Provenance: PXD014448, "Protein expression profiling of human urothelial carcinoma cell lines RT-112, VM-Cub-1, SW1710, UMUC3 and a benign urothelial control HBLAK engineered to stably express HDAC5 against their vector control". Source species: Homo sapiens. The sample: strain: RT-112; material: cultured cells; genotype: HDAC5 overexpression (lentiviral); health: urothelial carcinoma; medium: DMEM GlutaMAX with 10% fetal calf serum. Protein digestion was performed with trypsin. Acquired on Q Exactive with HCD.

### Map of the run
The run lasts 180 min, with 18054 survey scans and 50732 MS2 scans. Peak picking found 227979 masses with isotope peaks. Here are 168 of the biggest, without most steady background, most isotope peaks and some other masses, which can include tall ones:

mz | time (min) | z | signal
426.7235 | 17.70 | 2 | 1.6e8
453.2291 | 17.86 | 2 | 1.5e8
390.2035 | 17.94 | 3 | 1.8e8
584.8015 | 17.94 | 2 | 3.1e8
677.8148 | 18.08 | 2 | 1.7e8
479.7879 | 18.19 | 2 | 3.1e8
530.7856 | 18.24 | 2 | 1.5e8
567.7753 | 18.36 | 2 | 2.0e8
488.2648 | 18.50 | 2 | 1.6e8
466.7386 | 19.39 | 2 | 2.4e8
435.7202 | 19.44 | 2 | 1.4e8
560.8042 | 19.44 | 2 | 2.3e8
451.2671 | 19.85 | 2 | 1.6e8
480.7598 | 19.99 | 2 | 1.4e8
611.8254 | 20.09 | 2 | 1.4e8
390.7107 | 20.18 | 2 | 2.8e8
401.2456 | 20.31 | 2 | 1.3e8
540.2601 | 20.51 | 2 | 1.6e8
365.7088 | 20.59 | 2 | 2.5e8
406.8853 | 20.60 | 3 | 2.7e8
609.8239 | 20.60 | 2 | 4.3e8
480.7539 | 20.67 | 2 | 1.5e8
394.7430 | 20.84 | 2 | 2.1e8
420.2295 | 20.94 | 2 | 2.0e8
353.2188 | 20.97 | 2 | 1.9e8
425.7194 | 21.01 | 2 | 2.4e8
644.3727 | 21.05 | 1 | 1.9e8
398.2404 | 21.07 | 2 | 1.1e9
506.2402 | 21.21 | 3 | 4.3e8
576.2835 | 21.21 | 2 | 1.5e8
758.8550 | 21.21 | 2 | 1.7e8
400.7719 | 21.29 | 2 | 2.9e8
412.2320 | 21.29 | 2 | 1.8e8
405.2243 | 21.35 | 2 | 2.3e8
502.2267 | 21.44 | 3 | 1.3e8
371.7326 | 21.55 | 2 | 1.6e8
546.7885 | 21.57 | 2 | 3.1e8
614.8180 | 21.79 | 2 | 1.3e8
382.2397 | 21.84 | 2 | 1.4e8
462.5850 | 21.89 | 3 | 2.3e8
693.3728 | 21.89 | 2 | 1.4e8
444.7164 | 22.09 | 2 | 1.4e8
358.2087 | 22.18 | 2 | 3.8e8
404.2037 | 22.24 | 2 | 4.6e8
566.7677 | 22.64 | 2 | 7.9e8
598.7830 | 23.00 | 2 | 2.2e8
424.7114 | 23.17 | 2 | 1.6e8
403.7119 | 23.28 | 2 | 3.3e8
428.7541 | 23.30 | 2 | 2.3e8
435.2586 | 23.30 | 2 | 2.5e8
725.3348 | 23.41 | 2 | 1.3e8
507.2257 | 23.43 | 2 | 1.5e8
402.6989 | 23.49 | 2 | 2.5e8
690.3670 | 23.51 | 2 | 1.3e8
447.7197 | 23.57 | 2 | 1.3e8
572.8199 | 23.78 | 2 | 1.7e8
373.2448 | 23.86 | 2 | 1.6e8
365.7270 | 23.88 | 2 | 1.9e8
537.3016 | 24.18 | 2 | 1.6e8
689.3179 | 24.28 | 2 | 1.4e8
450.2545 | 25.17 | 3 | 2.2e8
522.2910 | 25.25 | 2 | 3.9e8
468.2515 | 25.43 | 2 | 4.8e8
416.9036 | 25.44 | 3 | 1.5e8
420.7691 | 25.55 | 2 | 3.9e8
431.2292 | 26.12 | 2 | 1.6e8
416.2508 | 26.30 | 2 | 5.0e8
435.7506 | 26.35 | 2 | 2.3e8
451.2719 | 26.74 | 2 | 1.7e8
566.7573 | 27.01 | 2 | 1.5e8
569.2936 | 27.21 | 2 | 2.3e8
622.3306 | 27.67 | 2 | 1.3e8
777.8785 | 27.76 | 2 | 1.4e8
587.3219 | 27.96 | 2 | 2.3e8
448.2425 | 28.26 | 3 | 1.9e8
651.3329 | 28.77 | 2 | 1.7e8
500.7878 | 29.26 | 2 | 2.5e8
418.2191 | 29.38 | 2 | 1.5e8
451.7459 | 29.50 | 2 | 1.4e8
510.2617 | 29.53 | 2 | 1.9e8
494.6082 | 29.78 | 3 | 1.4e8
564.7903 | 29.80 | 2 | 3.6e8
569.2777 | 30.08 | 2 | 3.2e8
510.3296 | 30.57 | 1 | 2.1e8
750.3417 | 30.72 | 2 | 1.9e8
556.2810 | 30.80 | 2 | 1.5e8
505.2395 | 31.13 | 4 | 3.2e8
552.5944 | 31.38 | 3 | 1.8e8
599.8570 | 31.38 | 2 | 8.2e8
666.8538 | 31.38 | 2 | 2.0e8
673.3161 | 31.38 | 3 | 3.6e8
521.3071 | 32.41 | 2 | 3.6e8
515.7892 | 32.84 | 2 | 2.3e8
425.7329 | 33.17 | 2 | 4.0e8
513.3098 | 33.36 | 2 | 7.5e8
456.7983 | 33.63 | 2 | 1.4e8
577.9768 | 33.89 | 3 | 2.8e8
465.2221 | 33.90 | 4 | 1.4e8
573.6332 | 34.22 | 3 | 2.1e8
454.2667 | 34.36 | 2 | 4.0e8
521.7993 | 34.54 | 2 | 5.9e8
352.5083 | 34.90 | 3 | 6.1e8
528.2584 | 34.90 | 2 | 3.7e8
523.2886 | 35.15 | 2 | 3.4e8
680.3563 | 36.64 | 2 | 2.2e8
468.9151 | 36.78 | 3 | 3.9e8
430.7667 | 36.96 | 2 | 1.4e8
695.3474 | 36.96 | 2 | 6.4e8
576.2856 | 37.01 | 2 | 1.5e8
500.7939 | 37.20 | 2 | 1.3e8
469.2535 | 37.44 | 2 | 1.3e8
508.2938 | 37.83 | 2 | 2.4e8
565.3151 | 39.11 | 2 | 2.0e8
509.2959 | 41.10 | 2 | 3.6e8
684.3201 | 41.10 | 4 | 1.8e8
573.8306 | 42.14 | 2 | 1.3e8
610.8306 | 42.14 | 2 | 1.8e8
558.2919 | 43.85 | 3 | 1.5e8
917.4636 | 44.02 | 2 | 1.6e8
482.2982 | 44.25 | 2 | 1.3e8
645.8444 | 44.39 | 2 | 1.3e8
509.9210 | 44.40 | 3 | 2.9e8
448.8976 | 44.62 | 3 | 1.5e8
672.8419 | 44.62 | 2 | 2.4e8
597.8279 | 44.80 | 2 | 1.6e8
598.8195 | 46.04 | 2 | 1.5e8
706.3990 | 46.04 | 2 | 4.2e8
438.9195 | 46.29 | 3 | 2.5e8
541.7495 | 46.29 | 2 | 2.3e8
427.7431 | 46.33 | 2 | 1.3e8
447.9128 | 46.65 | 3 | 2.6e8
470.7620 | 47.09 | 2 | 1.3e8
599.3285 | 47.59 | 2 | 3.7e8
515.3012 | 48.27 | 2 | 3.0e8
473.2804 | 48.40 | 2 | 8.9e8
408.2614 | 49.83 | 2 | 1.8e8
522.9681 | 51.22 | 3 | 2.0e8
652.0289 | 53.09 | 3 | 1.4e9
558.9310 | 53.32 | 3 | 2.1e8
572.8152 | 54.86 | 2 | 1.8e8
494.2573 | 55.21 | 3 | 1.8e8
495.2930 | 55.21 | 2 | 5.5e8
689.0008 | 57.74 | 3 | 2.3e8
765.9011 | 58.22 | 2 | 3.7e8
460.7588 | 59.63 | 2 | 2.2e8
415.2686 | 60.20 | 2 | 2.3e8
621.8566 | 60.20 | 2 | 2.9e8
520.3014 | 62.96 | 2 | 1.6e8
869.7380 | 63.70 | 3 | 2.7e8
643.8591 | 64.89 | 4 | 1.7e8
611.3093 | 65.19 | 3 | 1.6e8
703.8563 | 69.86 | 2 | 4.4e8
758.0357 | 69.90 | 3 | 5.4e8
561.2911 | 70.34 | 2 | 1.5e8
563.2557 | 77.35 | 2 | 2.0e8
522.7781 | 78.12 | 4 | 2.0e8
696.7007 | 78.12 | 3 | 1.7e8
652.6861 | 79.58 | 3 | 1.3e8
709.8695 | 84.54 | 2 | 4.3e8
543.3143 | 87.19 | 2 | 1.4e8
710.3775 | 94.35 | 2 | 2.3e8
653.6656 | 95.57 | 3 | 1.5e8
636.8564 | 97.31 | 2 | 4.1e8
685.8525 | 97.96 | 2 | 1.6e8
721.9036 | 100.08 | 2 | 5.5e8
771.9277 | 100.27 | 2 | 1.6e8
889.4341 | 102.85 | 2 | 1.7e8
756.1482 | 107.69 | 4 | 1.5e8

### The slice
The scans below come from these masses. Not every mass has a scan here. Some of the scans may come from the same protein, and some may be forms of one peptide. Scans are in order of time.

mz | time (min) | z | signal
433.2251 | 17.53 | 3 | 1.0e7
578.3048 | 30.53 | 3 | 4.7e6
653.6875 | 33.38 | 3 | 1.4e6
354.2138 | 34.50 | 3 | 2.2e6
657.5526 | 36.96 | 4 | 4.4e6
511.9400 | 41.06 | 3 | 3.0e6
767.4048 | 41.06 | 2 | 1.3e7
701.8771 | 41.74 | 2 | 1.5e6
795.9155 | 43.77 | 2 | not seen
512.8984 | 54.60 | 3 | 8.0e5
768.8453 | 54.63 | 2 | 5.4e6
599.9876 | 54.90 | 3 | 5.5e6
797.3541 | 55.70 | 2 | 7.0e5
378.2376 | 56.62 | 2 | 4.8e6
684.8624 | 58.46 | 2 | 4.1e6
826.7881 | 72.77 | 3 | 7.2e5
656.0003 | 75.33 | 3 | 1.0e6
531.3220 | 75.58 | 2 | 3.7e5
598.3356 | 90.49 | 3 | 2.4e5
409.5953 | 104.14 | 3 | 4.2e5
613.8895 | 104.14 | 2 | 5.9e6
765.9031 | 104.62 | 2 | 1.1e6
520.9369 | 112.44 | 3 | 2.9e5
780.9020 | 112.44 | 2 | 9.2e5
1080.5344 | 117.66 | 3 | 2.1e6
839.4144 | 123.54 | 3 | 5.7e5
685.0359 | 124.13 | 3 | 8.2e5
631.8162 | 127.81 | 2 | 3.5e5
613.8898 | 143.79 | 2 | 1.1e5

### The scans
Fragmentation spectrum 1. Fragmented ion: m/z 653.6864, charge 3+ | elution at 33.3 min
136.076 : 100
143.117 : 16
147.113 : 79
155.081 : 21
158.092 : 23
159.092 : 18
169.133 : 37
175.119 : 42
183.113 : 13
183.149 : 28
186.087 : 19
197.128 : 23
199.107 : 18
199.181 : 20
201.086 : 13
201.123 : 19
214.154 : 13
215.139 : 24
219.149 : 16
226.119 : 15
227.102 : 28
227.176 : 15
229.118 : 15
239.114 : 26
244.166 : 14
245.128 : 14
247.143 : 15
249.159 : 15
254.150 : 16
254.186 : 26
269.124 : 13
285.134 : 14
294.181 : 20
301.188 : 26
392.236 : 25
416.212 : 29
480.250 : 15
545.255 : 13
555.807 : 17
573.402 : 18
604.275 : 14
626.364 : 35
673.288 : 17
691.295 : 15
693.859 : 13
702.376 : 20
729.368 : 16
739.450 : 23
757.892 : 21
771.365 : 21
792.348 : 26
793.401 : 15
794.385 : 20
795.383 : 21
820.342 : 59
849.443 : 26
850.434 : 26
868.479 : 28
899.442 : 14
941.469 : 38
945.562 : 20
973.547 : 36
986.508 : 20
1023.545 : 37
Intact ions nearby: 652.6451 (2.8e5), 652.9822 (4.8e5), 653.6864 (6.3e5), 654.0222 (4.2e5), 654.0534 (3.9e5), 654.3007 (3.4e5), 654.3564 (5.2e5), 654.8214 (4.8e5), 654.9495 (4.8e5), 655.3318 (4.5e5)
Assignment: RVPATTLYAHFEQANIK (99%)
Fragment annotation: [(147.113, "y1 +K"), (702.376, "y6"), (849.443, "y7 +F"), (986.508, "y8 +H"), (626.364, "b6"), (739.450, "b7 +L"), (973.547, "b9 +YA"), (555.807, "b10^2 +H"), (693.859, "b12^2 +FE"), (757.892, "b13^2 +Q"), (793.401, "b14^2 +A"), (850.434, "b15^2 +N"), (136.076, "imm. Y")]

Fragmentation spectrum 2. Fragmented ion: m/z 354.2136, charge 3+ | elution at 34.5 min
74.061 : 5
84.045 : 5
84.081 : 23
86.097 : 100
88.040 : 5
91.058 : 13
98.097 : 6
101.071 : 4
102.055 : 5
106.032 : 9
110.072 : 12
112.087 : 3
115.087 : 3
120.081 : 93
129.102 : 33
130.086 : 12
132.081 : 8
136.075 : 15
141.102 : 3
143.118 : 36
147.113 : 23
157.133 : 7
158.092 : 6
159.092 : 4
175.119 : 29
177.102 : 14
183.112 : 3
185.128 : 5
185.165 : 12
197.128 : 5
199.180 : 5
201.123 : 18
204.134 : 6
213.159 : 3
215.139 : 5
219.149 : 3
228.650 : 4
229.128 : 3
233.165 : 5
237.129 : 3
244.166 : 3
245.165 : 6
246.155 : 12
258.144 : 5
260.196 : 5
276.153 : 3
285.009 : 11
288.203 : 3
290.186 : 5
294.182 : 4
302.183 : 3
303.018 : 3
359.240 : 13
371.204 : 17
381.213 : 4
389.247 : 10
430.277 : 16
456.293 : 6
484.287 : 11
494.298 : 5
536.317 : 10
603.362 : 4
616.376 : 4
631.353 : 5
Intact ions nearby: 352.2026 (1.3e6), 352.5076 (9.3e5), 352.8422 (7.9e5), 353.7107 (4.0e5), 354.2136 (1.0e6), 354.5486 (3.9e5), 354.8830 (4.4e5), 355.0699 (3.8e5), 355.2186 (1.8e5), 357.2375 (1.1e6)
Assignment: VRDLFALAR (99%)
Fragment annotation: [(175.119, "y1 +R"), (246.155, "y2 +A"), (359.240, "y3 +L"), (430.277, "y4 +A"), (371.204, "b3 +VRD"), (484.287, "b4 +L"), (631.353, "b5 +F"), (158.092, "y1-NH3"), (229.128, "y2-NH3"), (120.081, "b2-NH3^2"), (177.102, "b3-H2O^2"), (456.293, "a4"), (603.362, "a5"), (157.133, "internal AL-CO"), (185.128, "internal AL"), (86.097, "imm. L/I"), (88.040, "imm. D"), (112.087, "imm. R-NH3")]

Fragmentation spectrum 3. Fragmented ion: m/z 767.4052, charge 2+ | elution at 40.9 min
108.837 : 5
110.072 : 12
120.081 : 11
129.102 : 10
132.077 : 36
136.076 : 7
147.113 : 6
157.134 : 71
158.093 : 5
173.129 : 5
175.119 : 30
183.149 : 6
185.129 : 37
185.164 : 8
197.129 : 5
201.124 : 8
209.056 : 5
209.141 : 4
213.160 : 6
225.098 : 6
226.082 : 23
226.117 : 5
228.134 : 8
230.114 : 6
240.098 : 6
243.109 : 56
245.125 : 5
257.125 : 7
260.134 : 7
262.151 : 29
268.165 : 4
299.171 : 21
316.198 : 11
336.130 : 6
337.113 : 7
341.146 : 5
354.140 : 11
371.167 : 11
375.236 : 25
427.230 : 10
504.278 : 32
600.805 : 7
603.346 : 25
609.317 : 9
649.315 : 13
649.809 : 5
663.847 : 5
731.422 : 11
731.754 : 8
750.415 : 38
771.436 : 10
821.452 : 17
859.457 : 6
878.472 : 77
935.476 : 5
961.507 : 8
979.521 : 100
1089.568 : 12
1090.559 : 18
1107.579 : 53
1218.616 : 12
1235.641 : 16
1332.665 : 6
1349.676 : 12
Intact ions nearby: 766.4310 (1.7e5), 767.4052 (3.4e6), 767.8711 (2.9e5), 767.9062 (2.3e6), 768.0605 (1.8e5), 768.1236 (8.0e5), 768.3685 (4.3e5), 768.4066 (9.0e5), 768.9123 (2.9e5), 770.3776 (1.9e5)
Assignment: AINQQTGAFVEISR (99%)
Fragment annotation: [(175.119, "y1 +R"), (262.151, "y2 +S"), (375.236, "y3 +I"), (504.278, "y4 +E"), (603.346, "y5 +V"), (750.415, "y6 +F"), (821.452, "y7 +A"), (878.472, "y8 +G"), (979.521, "y9 +T"), (1107.579, "y10 +Q"), (1235.641, "y11 +Q"), (1349.676, "y12 +N"), (185.129, "b2 +AI"), (299.171, "b3 +N"), (427.230, "b4 +Q"), (158.093, "y1-NH3"), (245.125, "y2-NH3"), (961.507, "y9-H2O"), (1089.568, "y10-H2O"), (1090.559, "y10-NH3"), (1218.616, "y11-NH3"), (609.317, "y11-H2O^2"), (1332.665, "y12-NH3"), (157.134, "a2"), (173.129, "internal IS-CO"), (201.124, "internal IS"), (228.134, "internal IN"), (230.114, "internal QT"), (243.109, "internal NQ"), (257.125, "internal QQ"), (371.167, "internal NQQ"), (120.081, "imm. F")]

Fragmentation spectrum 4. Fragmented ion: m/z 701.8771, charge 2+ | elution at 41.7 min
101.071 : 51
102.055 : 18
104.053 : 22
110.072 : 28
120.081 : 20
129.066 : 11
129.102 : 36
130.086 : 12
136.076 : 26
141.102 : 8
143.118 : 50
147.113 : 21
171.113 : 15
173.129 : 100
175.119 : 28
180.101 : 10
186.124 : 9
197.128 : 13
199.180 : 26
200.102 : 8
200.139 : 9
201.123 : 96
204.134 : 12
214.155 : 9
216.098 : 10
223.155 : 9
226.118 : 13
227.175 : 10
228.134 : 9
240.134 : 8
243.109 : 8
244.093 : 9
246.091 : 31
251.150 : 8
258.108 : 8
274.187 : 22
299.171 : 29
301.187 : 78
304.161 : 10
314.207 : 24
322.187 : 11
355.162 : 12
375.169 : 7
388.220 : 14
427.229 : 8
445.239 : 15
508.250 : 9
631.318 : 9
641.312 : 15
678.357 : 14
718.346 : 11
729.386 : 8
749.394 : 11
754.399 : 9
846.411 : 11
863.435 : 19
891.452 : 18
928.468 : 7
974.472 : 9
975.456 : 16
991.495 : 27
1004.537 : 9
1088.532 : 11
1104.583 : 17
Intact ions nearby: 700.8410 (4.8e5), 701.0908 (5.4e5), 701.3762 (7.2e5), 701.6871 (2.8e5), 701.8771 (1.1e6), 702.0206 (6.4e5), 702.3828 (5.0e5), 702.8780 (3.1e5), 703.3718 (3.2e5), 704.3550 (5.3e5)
Assignment: VAQIQNAGLGEFR (99%)
Fragment annotation: [(175.119, "y1 +R"), (322.187, "y2 +F"), (508.250, "y4 +GE"), (678.357, "y6 +GL"), (749.394, "y7 +A"), (863.435, "y8 +N"), (991.495, "y9 +Q"), (1104.583, "y10 +I"), (171.113, "b2 +VA"), (299.171, "b3 +Q"), (846.411, "y8-NH3"), (974.472, "y9-NH3"), (143.118, "a2"), (228.134, "internal GLG"), (243.109, "internal NAG"), (427.229, "internal IQNA"), (101.071, "imm. Q"), (102.055, "imm. E"), (120.081, "imm. F")]
Likely co-fragmented peptide: MNLASEPQEVLHIGSAHNR (3+), giving b2 246.091, y6 641.312, y7 754.399, y8 891.452, y9 1004.537

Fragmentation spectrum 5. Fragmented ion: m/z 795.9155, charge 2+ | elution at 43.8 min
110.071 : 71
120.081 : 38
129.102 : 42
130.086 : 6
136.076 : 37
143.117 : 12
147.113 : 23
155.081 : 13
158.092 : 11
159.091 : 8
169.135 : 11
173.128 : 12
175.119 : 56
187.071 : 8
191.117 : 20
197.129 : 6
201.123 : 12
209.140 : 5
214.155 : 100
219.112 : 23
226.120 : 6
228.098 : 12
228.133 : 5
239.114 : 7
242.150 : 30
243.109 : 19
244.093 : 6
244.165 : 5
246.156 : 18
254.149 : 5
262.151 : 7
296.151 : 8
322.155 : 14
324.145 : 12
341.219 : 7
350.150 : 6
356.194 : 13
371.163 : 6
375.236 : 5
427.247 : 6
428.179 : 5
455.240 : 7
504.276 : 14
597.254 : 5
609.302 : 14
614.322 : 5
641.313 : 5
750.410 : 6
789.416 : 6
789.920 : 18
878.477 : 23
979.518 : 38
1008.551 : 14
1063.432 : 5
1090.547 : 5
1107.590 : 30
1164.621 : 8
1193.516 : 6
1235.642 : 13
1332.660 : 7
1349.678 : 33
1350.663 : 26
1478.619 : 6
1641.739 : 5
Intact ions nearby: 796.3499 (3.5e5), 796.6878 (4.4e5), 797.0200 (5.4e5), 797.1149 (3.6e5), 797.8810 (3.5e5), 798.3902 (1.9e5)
Compared with scan 3, this peptide measures about 57.02 Da heavier. Shared peaks include scan 3's y3, y4, y6, y8, y9, y10, y11 and y12. Moved by the same mass: scan 3's b2 to 242.150, b3 to 356.194.
Assignment: [Carbamidomethyl]-AINQQTGAFVEISR (65%)
Fragment annotation: [(175.119, "y1 +R"), (262.151, "y2 +S"), (375.236, "y3 +I"), (504.276, "y4 +E"), (750.410, "y6 +FV"), (878.477, "y8 +GA"), (979.518, "y9 +T"), (1107.590, "y10 +Q"), (1235.642, "y11 +Q"), (1349.678, "y12 +N"), (242.150, "b2 +[Carbamidomethyl]-AI"), (356.194, "b3 +N"), (158.092, "y1-NH3"), (1090.547, "y10-NH3"), (1332.660, "y12-NH3"), (214.155, "a2"), (173.128, "internal IS-CO"), (191.117, "internal AF-CO"), (201.123, "internal IS"), (219.112, "internal AF"), (228.133, "internal IN"), (243.109, "internal NQ"), (120.081, "imm. F")]

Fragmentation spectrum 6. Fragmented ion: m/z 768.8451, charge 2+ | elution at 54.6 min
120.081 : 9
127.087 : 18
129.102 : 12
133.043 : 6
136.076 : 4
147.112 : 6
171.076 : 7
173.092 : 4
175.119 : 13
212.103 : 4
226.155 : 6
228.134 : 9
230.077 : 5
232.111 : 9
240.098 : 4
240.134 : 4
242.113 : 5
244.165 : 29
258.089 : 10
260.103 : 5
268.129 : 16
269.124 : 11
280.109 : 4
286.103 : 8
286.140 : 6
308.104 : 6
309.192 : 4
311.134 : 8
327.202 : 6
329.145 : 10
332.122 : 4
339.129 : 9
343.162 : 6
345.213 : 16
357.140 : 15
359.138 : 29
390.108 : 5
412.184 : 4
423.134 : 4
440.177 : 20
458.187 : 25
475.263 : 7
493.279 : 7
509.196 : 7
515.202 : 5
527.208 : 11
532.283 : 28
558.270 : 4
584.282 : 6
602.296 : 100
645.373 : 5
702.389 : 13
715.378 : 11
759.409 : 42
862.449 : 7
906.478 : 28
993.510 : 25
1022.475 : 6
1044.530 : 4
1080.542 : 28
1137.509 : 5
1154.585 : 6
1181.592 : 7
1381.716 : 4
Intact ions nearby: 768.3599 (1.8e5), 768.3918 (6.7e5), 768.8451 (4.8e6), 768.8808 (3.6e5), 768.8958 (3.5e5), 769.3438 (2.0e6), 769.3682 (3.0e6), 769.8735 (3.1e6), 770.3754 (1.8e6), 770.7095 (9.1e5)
Assignment: GDLNDC[Carbamidomethyl]FIPC[Carbamidomethyl]TPK (99%)
Fragment annotation: [(147.112, "y1 +K"), (244.165, "y2 +P"), (345.213, "y3 +T"), (602.296, "y5 +PC[Carbamidomethyl]"), (715.378, "y6 +I"), (862.449, "y7 +F"), (1022.475, "y8 +C[Carbamidomethyl]"), (1137.509, "y9 +D"), (286.140, "b3 +GDL"), (129.102, "y1-H2O"), (226.155, "y2-H2O"), (327.202, "y3-H2O"), (584.282, "y5-H2O"), (268.129, "b3-H2O"), (343.162, "internal DLN"), (359.138, "internal PC[Carbamidomethyl]T"), (390.108, "internal NDC[Carbamidomethyl]"), (423.134, "internal DC[Carbamidomethyl]F"), (458.187, "internal DLND"), (120.081, "imm. F"), (133.043, "imm. C(cam)")]

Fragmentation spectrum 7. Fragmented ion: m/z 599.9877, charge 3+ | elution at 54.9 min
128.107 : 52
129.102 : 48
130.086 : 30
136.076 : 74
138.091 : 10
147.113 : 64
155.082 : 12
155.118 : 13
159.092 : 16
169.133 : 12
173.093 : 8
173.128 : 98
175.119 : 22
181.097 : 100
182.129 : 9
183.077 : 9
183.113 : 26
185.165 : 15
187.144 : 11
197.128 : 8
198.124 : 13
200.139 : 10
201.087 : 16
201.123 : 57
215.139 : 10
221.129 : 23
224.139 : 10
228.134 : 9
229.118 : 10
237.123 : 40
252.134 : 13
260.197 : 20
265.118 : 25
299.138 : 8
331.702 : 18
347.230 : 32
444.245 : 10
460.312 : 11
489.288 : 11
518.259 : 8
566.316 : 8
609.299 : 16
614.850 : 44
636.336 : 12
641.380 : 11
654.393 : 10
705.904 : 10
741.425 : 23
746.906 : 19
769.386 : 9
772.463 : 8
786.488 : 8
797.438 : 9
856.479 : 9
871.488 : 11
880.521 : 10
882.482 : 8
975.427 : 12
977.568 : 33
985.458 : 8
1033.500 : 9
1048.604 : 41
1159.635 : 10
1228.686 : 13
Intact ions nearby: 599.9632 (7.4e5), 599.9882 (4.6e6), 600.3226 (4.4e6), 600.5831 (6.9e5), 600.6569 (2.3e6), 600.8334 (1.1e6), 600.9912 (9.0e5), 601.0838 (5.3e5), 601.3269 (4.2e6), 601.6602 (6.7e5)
Assignment: unknown

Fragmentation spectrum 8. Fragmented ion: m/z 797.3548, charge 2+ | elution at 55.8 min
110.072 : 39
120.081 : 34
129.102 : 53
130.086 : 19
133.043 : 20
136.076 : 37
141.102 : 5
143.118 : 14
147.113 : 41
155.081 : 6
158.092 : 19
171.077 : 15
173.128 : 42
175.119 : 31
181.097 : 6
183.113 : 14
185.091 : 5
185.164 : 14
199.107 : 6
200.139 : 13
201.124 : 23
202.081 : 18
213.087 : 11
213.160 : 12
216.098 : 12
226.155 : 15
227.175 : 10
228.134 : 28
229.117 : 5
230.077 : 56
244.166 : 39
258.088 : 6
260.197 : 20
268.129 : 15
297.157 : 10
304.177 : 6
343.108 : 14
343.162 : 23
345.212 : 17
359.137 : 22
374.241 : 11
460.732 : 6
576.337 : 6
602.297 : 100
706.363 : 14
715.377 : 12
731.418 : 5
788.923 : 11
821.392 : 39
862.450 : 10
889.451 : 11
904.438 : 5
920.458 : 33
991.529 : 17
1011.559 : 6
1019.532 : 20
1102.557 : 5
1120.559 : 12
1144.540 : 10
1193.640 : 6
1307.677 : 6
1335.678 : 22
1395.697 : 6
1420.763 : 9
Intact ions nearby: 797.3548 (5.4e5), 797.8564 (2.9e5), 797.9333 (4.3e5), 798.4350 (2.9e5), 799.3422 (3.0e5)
Relative to scan 6, this peptide measures about 57.02 Da heavier. Recurring here: that scan's y1, y2, y3, y5, y6 and y7. Moved by the same mass: scan 6's b3 to 343.162.
Assignment: [Carbamidomethyl]-GDLNDC[Carbamidomethyl]FIPC[Carbamidomethyl]TPK (75%)
Fragment annotation: [(147.113, "y1 +K"), (244.166, "y2 +P"), (345.212, "y3 +T"), (602.297, "y5 +PC[Carbamidomethyl]"), (715.377, "y6 +I"), (862.450, "y7 +F"), (230.077, "b2 +[Carbamidomethyl]-GD"), (343.162, "b3 +L"), (129.102, "y1-H2O"), (130.086, "y1-NH3"), (226.155, "y2-H2O"), (202.081, "a2"), (359.137, "internal PC[Carbamidomethyl]T"), (120.081, "imm. F"), (133.043, "imm. C(cam)")]

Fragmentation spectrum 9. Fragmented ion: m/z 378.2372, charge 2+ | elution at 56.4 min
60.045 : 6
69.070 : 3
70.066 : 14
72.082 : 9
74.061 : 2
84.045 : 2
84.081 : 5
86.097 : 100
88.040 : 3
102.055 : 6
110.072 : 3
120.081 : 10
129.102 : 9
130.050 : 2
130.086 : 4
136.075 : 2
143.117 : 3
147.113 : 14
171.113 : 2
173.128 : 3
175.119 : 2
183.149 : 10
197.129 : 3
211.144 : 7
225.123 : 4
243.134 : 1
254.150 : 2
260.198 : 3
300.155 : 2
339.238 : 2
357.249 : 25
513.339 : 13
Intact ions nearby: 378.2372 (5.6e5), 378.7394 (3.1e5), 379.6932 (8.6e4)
Assignment: [Acetyl]-SIGVPIK (99%)
Fragment annotation: [(147.113, "y1 +K"), (260.198, "y2 +I"), (357.249, "y3 +P"), (513.339, "y5 +GV"), (130.050, "b1 +[Acetyl]-S"), (243.134, "b2 +I"), (300.155, "b3 +G"), (129.102, "y1-H2O"), (130.086, "y1-NH3"), (339.238, "y3-H2O"), (225.123, "b2-H2O"), (102.055, "a1"), (143.117, "internal IG-CO"), (171.113, "internal IG"), (183.149, "internal PI-CO"), (197.129, "internal VP"), (211.144, "internal PI"), (254.150, "internal GVP"), (60.045, "imm. S"), (70.066, "imm. P"), (72.082, "imm. V"), (84.081, "imm. K-NH3"), (86.097, "imm. L/I")]

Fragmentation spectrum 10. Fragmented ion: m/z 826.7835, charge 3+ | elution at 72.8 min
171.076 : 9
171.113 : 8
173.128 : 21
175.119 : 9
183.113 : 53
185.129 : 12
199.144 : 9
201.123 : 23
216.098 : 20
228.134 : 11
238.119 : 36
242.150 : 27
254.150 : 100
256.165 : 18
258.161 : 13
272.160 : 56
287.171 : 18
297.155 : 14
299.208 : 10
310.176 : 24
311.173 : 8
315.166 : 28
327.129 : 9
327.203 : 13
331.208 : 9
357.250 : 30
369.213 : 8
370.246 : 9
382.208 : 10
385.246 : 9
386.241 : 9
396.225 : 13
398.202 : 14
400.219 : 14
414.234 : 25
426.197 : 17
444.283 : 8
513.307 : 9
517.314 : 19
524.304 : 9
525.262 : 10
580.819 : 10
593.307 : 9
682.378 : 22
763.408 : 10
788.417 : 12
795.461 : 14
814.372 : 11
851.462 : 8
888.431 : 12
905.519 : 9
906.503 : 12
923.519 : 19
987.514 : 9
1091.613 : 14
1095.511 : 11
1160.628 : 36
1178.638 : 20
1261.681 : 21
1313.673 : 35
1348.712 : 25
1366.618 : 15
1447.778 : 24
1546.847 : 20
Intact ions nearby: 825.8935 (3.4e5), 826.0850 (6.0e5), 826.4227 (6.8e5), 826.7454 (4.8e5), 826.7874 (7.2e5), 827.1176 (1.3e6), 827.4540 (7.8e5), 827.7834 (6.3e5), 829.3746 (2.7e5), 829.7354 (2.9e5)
Assignment: no reliable match

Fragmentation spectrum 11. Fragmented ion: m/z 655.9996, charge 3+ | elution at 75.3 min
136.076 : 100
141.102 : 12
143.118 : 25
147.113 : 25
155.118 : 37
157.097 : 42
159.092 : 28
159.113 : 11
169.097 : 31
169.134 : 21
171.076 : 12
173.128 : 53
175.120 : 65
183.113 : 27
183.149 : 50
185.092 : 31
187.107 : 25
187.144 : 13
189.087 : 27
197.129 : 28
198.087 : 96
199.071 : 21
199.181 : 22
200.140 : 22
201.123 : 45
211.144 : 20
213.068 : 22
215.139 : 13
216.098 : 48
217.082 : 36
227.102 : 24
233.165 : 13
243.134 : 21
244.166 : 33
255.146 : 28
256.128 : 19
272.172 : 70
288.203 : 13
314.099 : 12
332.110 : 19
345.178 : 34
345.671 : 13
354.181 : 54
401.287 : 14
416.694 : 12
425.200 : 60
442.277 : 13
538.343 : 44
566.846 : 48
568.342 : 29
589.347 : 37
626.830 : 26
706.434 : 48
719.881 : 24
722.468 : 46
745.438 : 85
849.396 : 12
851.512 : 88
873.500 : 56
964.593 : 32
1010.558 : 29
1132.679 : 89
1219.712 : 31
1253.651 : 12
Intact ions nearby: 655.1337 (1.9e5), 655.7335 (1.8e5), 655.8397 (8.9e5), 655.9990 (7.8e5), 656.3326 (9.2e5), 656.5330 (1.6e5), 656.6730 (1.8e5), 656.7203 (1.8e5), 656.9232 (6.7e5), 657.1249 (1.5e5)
Assignment: GSAADSEESPAIEAIHLLR (99%)
Fragment annotation: [(175.120, "y1 +R"), (288.203, "y2 +L"), (401.287, "y3 +L"), (538.343, "y4 +H"), (722.468, "y6 +AI"), (851.512, "y7 +E"), (964.593, "y8 +I"), (1132.679, "y10 +PA"), (566.846, "y10^2"), (1219.712, "y11 +S"), (216.098, "b3 +GSA"), (198.087, "b3-H2O"), (256.128, "internal SPA"), (314.099, "internal DSE-H2O"), (332.110, "internal DSE")]

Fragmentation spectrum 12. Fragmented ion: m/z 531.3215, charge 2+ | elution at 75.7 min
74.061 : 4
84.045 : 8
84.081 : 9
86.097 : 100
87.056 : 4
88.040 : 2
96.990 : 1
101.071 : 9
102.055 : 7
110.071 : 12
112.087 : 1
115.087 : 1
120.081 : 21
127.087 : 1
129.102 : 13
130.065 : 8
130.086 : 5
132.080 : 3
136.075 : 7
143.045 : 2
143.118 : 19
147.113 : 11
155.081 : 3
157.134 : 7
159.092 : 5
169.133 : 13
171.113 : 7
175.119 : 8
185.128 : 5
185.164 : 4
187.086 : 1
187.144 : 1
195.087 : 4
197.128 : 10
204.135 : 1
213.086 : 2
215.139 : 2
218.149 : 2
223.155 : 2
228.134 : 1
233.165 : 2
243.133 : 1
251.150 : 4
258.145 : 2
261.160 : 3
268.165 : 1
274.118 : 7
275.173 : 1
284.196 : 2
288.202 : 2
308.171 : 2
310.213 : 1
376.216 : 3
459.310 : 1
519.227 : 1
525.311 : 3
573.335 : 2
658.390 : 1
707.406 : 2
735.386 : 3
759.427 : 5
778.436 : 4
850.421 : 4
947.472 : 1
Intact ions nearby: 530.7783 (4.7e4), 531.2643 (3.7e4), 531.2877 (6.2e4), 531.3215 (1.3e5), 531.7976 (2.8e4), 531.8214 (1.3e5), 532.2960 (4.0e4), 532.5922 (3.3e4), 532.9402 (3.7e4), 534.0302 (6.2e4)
Assignment: GILAAFLTQK (99%)
Fragment annotation: [(147.113, "y1 +K"), (275.173, "y2 +Q"), (376.216, "y3 +T"), (707.406, "y6 +AFL"), (778.436, "y7 +A"), (171.113, "b2 +GI"), (284.196, "b3 +L"), (573.335, "b6 +AAF"), (129.102, "y1-H2O"), (130.086, "y1-NH3"), (258.145, "y2-NH3"), (143.118, "a2"), (157.134, "internal LA-CO"), (185.128, "internal LA"), (187.144, "internal LT-CO"), (197.128, "internal LT-H2O"), (215.139, "internal LT"), (233.165, "internal FL-CO"), (261.160, "internal FL"), (74.061, "imm. T"), (84.045, "imm. Q-NH3"), (84.081, "imm. K-NH3"), (86.097, "imm. L/I"), (101.071, "imm. Q"), (120.081, "imm. F")]

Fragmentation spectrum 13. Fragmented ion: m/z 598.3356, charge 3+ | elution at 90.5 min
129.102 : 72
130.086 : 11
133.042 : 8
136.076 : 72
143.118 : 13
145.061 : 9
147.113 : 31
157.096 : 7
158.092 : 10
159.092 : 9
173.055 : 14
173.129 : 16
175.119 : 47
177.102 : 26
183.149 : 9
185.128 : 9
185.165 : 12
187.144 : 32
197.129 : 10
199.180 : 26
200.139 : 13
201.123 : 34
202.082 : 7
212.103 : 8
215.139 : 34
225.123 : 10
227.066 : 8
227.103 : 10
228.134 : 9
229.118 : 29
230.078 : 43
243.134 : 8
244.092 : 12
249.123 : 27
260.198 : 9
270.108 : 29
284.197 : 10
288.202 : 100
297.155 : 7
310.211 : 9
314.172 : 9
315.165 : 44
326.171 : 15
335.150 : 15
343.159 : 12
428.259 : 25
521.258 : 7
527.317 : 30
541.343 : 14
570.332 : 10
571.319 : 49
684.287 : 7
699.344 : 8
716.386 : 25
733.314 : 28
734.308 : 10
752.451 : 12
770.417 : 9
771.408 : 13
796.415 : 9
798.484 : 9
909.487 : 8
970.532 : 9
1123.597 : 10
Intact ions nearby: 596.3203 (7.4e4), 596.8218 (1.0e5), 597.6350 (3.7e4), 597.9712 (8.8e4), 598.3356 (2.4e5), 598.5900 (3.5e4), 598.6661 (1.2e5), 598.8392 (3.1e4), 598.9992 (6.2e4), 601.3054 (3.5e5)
Assignment: N[Deamidated]GGLITLEELHQQVLK (75%)
Fragment annotation: [(147.113, "y1 +K"), (260.198, "y2 +L"), (752.451, "y6"), (1123.597, "y9 +EEL"), (173.055, "b2 +N[Deamidated]G"), (230.078, "b3 +G"), (343.159, "b4 +L"), (129.102, "y1-H2O"), (130.086, "y1-NH3"), (145.061, "a2"), (202.082, "a3"), (315.165, "a4")]

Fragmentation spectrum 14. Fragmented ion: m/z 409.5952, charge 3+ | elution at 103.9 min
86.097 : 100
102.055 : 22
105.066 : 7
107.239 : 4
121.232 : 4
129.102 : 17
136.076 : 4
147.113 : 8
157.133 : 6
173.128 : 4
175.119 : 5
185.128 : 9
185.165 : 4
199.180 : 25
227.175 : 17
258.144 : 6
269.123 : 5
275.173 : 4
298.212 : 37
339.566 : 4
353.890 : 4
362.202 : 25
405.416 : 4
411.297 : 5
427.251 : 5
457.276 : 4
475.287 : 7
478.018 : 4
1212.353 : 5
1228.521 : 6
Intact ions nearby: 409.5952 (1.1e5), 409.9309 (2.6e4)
Assignment: LIALLEVLSQK (99%)
Fragment annotation: [(147.113, "y1 +K"), (275.173, "y2 +Q"), (362.202, "y3 +S"), (475.287, "y4 +L"), (227.175, "b2 +LI"), (298.212, "b3 +A"), (411.297, "b4 +L"), (129.102, "y1-H2O"), (258.144, "y2-NH3"), (457.276, "y4-H2O"), (199.180, "a2"), (157.133, "internal IA-CO"), (185.128, "internal IA"), (86.097, "imm. L/I"), (102.055, "imm. E")]

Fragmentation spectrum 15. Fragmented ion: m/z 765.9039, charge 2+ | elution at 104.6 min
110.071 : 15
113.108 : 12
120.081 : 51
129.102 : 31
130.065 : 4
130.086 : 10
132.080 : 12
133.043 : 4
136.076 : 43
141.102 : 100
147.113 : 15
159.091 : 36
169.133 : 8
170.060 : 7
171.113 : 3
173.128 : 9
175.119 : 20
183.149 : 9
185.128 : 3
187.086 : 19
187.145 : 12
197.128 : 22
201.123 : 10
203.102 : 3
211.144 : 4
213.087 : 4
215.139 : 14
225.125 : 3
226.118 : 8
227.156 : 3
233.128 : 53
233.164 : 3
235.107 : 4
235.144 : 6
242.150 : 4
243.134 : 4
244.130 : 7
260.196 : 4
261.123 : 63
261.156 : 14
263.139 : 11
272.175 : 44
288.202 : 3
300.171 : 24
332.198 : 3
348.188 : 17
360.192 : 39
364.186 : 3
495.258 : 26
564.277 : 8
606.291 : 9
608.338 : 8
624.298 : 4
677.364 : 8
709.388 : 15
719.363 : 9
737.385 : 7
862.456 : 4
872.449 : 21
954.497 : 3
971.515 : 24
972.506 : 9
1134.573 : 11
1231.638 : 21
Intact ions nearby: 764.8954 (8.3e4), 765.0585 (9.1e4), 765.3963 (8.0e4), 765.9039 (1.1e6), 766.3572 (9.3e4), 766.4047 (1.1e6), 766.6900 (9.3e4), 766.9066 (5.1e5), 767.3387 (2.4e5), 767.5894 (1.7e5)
Assignment: IWPYVYTLFSNK (98%)
Fragment annotation: [(147.113, "y1 +K"), (261.156, "y2 +N"), (348.188, "y3 +S"), (495.258, "y4 +F"), (608.338, "y5 +L"), (709.388, "y6 +T"), (872.449, "y7 +Y"), (971.515, "y8 +V"), (1134.573, "y9 +Y"), (1231.638, "y10 +P"), (300.171, "b2 +IW"), (129.102, "y1-H2O"), (130.086, "y1-NH3"), (244.130, "y2-NH3"), (954.497, "y8-NH3"), (272.175, "a2"), (360.192, "internal PYV"), (364.186, "internal VYT"), (624.298, "internal PYVYT"), (737.385, "internal PYVYTL"), (120.081, "imm. F"), (136.076, "imm. Y"), (159.091, "imm. W")]

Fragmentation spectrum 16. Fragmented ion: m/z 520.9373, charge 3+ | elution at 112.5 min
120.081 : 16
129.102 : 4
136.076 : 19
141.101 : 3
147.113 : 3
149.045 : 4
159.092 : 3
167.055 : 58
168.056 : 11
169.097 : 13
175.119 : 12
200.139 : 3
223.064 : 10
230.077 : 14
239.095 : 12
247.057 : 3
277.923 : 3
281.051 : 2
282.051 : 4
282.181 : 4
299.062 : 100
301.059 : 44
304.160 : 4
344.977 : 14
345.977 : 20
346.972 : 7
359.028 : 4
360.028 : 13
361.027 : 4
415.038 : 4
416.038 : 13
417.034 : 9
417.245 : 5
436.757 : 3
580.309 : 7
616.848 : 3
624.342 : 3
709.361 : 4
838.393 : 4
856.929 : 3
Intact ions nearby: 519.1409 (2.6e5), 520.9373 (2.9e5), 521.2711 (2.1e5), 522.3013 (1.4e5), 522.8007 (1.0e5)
Assignment: DNIPALVEEYLER (99%)
Fragment annotation: [(175.119, "y1 +R"), (304.160, "y2 +E"), (417.245, "y3 +L"), (580.309, "y4 +Y"), (838.393, "y6 +EE"), (230.077, "b2 +DN"), (624.342, "b6"), (136.076, "imm. Y")]

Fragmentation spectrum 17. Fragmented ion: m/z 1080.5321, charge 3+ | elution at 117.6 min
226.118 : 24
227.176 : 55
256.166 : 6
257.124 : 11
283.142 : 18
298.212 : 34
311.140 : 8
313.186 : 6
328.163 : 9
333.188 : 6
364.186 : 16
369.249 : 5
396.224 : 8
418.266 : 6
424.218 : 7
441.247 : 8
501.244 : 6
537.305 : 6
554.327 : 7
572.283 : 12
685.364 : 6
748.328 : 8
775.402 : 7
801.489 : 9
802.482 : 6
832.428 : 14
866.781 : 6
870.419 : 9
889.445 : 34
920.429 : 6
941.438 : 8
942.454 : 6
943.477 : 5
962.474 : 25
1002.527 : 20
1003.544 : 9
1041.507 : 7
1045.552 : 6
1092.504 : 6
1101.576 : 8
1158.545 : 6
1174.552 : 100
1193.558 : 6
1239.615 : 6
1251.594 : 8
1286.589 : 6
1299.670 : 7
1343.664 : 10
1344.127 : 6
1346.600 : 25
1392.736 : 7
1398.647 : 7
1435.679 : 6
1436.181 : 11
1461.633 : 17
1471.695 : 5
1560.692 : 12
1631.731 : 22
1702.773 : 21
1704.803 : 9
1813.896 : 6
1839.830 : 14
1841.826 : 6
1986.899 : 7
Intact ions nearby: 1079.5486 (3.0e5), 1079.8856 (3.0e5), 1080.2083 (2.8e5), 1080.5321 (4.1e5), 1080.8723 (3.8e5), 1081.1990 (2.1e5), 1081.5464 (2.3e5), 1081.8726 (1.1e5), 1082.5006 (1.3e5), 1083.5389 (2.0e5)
Assignment: LLAAGQLADALSQFHAAVDGDPDNYIAYYR with an M+1 precursor (90%)
Fragment annotation: [(501.244, "y3 +YYR"), (572.283, "y4 +A"), (685.364, "y5 +I"), (962.474, "y7 +NY"), (1174.552, "y9 +PD"), (1346.600, "y11 +GD"), (1461.633, "y12 +D"), (1560.692, "y13 +V"), (1631.731, "y14 +A"), (1702.773, "y15 +A"), (1839.830, "y16 +H"), (1986.899, "y17 +F"), (1193.558, "y21^2"), (1286.589, "y23^2 +AD"), (1435.679, "y26^2 +GQL"), (227.176, "b2 +LL"), (298.212, "b3 +A"), (369.249, "b4 +A"), (554.327, "b6 +GQ"), (1398.647, "y25-NH3^2"), (537.305, "b6-NH3"), (256.166, "internal LAA"), (257.124, "internal AGQ"), (313.186, "internal QLA"), (328.163, "internal AAGQ"), (1436.181, "y26^2 iso1")]

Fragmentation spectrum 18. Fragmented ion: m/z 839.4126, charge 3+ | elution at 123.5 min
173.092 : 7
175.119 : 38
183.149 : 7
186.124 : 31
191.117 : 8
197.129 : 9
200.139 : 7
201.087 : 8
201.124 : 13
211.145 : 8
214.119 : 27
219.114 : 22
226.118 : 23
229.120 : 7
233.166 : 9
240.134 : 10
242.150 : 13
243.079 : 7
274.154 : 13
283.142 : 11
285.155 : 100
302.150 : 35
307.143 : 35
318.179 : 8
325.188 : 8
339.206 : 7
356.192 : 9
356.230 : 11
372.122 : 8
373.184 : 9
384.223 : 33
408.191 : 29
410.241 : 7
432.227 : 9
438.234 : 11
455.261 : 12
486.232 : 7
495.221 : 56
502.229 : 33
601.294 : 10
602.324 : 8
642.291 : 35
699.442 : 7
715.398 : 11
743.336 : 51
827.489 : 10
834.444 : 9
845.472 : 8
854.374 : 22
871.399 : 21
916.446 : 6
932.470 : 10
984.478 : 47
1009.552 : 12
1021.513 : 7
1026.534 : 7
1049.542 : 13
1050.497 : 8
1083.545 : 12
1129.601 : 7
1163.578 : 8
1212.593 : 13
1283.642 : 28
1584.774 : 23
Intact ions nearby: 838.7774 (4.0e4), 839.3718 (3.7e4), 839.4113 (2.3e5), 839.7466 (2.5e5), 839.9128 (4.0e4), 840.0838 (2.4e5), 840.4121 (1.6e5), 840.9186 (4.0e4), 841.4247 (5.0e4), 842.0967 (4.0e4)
Assignment: AVNVAFLGC[Carbamidomethyl]PGFAEVLQTFSTC[Carbamidomethyl]K (99%)
Fragment annotation: [(307.143, "y2 +C[Carbamidomethyl]K"), (408.191, "y3 +T"), (495.221, "y4 +S"), (642.291, "y5 +F"), (743.336, "y6 +T"), (871.399, "y7 +Q"), (984.478, "y8 +L"), (1083.545, "y9 +V"), (1212.593, "y10 +E"), (1283.642, "y11 +A"), (1584.774, "y14 +PGF"), (285.155, "b3 +AVN"), (384.223, "b4 +V"), (455.261, "b5 +A"), (602.324, "b6 +F"), (932.470, "b9 +LGC[Carbamidomethyl]"), (854.374, "y7-NH3"), (438.234, "b5-NH3"), (356.230, "a4"), (173.092, "internal AE-CO"), (186.124, "internal VN-CO"), (191.117, "internal AF-CO"), (201.087, "internal AE"), (201.124, "internal EV-CO"), (214.119, "internal VN"), (219.114, "internal AF"), (229.120, "internal EV"), (242.150, "internal LQ"), (302.150, "internal PGF"), (318.179, "internal VAF"), (373.184, "internal PGFA"), (502.229, "internal PGFAE"), (601.294, "internal PGFAEV")]

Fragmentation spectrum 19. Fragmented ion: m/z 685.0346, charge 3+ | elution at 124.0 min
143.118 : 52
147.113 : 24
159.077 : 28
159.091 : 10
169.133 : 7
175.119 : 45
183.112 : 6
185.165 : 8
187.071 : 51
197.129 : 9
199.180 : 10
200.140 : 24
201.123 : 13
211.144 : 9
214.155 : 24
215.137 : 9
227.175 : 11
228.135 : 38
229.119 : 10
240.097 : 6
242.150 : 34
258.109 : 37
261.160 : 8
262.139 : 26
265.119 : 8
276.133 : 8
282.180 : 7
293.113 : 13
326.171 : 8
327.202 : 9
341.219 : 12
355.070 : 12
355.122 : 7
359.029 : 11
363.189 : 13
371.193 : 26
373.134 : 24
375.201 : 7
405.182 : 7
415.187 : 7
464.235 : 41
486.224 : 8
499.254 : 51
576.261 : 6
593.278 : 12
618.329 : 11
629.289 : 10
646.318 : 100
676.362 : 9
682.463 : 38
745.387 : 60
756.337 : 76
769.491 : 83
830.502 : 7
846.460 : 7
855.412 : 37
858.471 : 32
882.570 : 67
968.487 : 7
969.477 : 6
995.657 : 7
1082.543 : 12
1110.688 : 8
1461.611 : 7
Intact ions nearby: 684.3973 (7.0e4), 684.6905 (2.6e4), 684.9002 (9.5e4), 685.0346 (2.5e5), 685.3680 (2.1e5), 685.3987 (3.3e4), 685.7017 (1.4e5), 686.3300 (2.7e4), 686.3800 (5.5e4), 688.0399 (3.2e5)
Assignment: [Carbamidomethyl]-LAEQFVLLNLVYETTDK (75%)
Fragment annotation: [(147.113, "y1 +K"), (262.139, "y2 +D"), (363.189, "y3 +T"), (464.235, "y4 +T"), (593.278, "y5 +E"), (756.337, "y6 +Y"), (855.412, "y7 +V"), (968.487, "y8 +L"), (1082.543, "y9 +N"), (242.150, "b2 +[Carbamidomethyl]-LA"), (371.193, "b3 +E"), (499.254, "b4 +Q"), (646.318, "b5 +F"), (745.387, "b6 +V"), (858.471, "b7 +L"), (629.289, "b5-NH3"), (143.118, "a1"), (214.155, "a2"), (199.180, "internal LL-CO"), (200.140, "internal LN-CO"), (227.175, "internal LL"), (228.135, "internal LN"), (240.097, "internal EQ-H2O"), (258.109, "internal EQ"), (265.119, "internal YE-CO"), (276.133, "internal QF"), (293.113, "internal YE"), (327.202, "internal NLV"), (341.219, "internal LLN"), (375.201, "internal QFV")]

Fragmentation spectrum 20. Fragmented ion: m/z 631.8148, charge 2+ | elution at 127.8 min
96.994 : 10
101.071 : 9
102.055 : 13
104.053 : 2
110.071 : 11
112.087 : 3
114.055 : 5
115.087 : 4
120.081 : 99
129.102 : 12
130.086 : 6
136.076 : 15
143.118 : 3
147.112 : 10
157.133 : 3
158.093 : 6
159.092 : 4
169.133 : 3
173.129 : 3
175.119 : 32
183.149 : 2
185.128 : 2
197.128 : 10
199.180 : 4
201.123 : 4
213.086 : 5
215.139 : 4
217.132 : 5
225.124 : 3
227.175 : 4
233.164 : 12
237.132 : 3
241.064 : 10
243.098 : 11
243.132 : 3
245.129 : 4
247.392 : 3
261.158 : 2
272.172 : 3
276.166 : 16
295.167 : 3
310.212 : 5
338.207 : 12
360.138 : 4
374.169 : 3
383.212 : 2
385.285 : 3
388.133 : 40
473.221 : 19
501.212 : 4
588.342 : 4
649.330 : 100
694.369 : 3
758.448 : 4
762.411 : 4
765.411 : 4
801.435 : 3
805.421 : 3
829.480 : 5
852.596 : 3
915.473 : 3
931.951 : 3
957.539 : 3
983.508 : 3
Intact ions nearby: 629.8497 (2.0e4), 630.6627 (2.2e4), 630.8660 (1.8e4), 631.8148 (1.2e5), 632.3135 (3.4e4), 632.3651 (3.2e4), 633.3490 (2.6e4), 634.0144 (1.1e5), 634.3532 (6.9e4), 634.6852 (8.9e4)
Assignment: C[Pyro-carbamidomethyl]PFLIPFETR (55%)
Fragment annotation: [(175.119, "y1 +R"), (276.166, "y2 +T"), (649.330, "y5 +PFE"), (762.411, "y6 +I"), (241.064, "b2 +C[Pyro-carbamidomethyl]P"), (388.133, "b3 +F"), (501.212, "b4 +L"), (158.093, "y1-NH3"), (360.138, "a3"), (473.221, "a4"), (199.180, "internal LI-CO"), (217.132, "internal PF-CO"), (227.175, "internal LI"), (233.164, "internal FL-CO"), (245.129, "internal PF"), (261.158, "internal FL"), (374.169, "internal PFE"), (102.055, "imm. E"), (112.087, "imm. R-NH3"), (120.081, "imm. F")]

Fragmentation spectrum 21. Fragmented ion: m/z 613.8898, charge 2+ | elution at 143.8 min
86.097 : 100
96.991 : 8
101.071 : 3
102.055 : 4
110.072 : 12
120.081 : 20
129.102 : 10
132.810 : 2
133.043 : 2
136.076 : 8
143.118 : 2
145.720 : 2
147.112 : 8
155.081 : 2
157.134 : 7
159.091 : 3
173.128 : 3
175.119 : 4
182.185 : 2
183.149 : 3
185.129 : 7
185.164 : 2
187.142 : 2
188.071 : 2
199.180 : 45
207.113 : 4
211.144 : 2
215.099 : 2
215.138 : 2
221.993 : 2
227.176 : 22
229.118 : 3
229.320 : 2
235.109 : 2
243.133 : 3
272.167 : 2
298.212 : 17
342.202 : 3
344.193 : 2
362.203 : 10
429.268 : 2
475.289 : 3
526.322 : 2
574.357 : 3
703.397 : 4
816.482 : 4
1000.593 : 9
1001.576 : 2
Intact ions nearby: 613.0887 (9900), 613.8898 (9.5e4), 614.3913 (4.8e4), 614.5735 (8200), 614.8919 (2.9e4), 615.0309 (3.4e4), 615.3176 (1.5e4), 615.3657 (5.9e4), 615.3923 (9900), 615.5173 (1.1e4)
Same neutral mass as scan 14, at another charge, but 40 min later. Shared peaks include scan 14's b2, b3, y1, y3 and y4.
Assignment: LIALLEVLSQK (99%)
Fragment annotation: [(147.112, "y1 +K"), (362.203, "y3 +SQ"), (475.289, "y4 +L"), (574.357, "y5 +V"), (703.397, "y6 +E"), (816.482, "y7 +L"), (1000.593, "y9 +AL"), (227.176, "b2 +LI"), (298.212, "b3 +A"), (129.102, "y1-H2O"), (344.193, "y3-H2O"), (199.180, "a2"), (157.134, "internal IA-CO"), (185.129, "internal IA"), (215.138, "internal LE-CO"), (229.118, "internal EV"), (243.133, "internal LE"), (342.202, "internal LEV"), (86.097, "imm. L/I"), (101.071, "imm. Q"), (102.055, "imm. E")]

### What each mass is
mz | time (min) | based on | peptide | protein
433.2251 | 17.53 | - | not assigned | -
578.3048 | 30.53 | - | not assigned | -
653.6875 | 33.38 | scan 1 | RVPATTLYAHFEQANIK | NUP54
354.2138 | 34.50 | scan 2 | VRDLFALAR | AFG3L2
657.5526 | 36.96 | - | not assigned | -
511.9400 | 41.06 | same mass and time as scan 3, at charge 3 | AINQQTGAFVEISR | KHSRP
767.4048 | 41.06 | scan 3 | AINQQTGAFVEISR | KHSRP
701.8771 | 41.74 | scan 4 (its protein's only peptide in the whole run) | VAQIQNAGLGEFR | ISY1 (rests on one peptide)
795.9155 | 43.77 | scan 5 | [Carbamidomethyl]-AINQQTGAFVEISR (uncertain) | KHSRP, if the peptide is right
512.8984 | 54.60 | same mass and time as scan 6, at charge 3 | GDLNDC[Carbamidomethyl]FIPC[Carbamidomethyl]TPK | MTHFD1
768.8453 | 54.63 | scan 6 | GDLNDC[Carbamidomethyl]FIPC[Carbamidomethyl]TPK | MTHFD1
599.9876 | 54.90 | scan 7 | not assigned | -
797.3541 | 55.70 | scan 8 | [Carbamidomethyl]-GDLNDC[Carbamidomethyl]FIPC[Carbamidomethyl]TPK (uncertain) | MTHFD1, if the peptide is right
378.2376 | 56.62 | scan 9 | [Acetyl]-SIGVPIK | SNRPD3
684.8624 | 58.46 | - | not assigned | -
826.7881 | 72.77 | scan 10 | not assigned | -
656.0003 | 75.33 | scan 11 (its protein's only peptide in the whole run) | GSAADSEESPAIEAIHLLR | ALAD (rests on one peptide)
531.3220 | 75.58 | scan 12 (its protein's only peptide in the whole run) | GILAAFLTQK | UGGT2 (rests on one peptide)
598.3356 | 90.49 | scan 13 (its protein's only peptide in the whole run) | N[Deamidated]GGLITLEELHQQVLK (uncertain) | SNF8, if the peptide is right (rests on one peptide)
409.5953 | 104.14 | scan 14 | LIALLEVLSQK | FLNA (or a close relative)
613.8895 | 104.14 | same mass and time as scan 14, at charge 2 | LIALLEVLSQK | FLNA (or a close relative)
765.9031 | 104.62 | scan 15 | IWPYVYTLFSNK | AK4
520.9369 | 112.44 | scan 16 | DNIPALVEEYLER | ASCC2
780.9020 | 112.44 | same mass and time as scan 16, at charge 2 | DNIPALVEEYLER | ASCC2
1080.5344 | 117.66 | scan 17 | LLAAGQLADALSQFHAAVDGDPDNYIAYYR with an M+1 precursor | DNAJC3
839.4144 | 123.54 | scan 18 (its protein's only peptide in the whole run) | AVNVAFLGC[Carbamidomethyl]PGFAEVLQTFSTC[Carbamidomethyl]K | D2HGDH (rests on one peptide)
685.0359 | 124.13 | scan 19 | [Carbamidomethyl]-LAEQFVLLNLVYETTDK (uncertain) | AGR2, if the peptide is right
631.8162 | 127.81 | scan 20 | C[Pyro-carbamidomethyl]PFLIPFETR (uncertain) | HECTD1, if the peptide is right
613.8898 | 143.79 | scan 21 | LIALLEVLSQK | FLNA (or a close relative)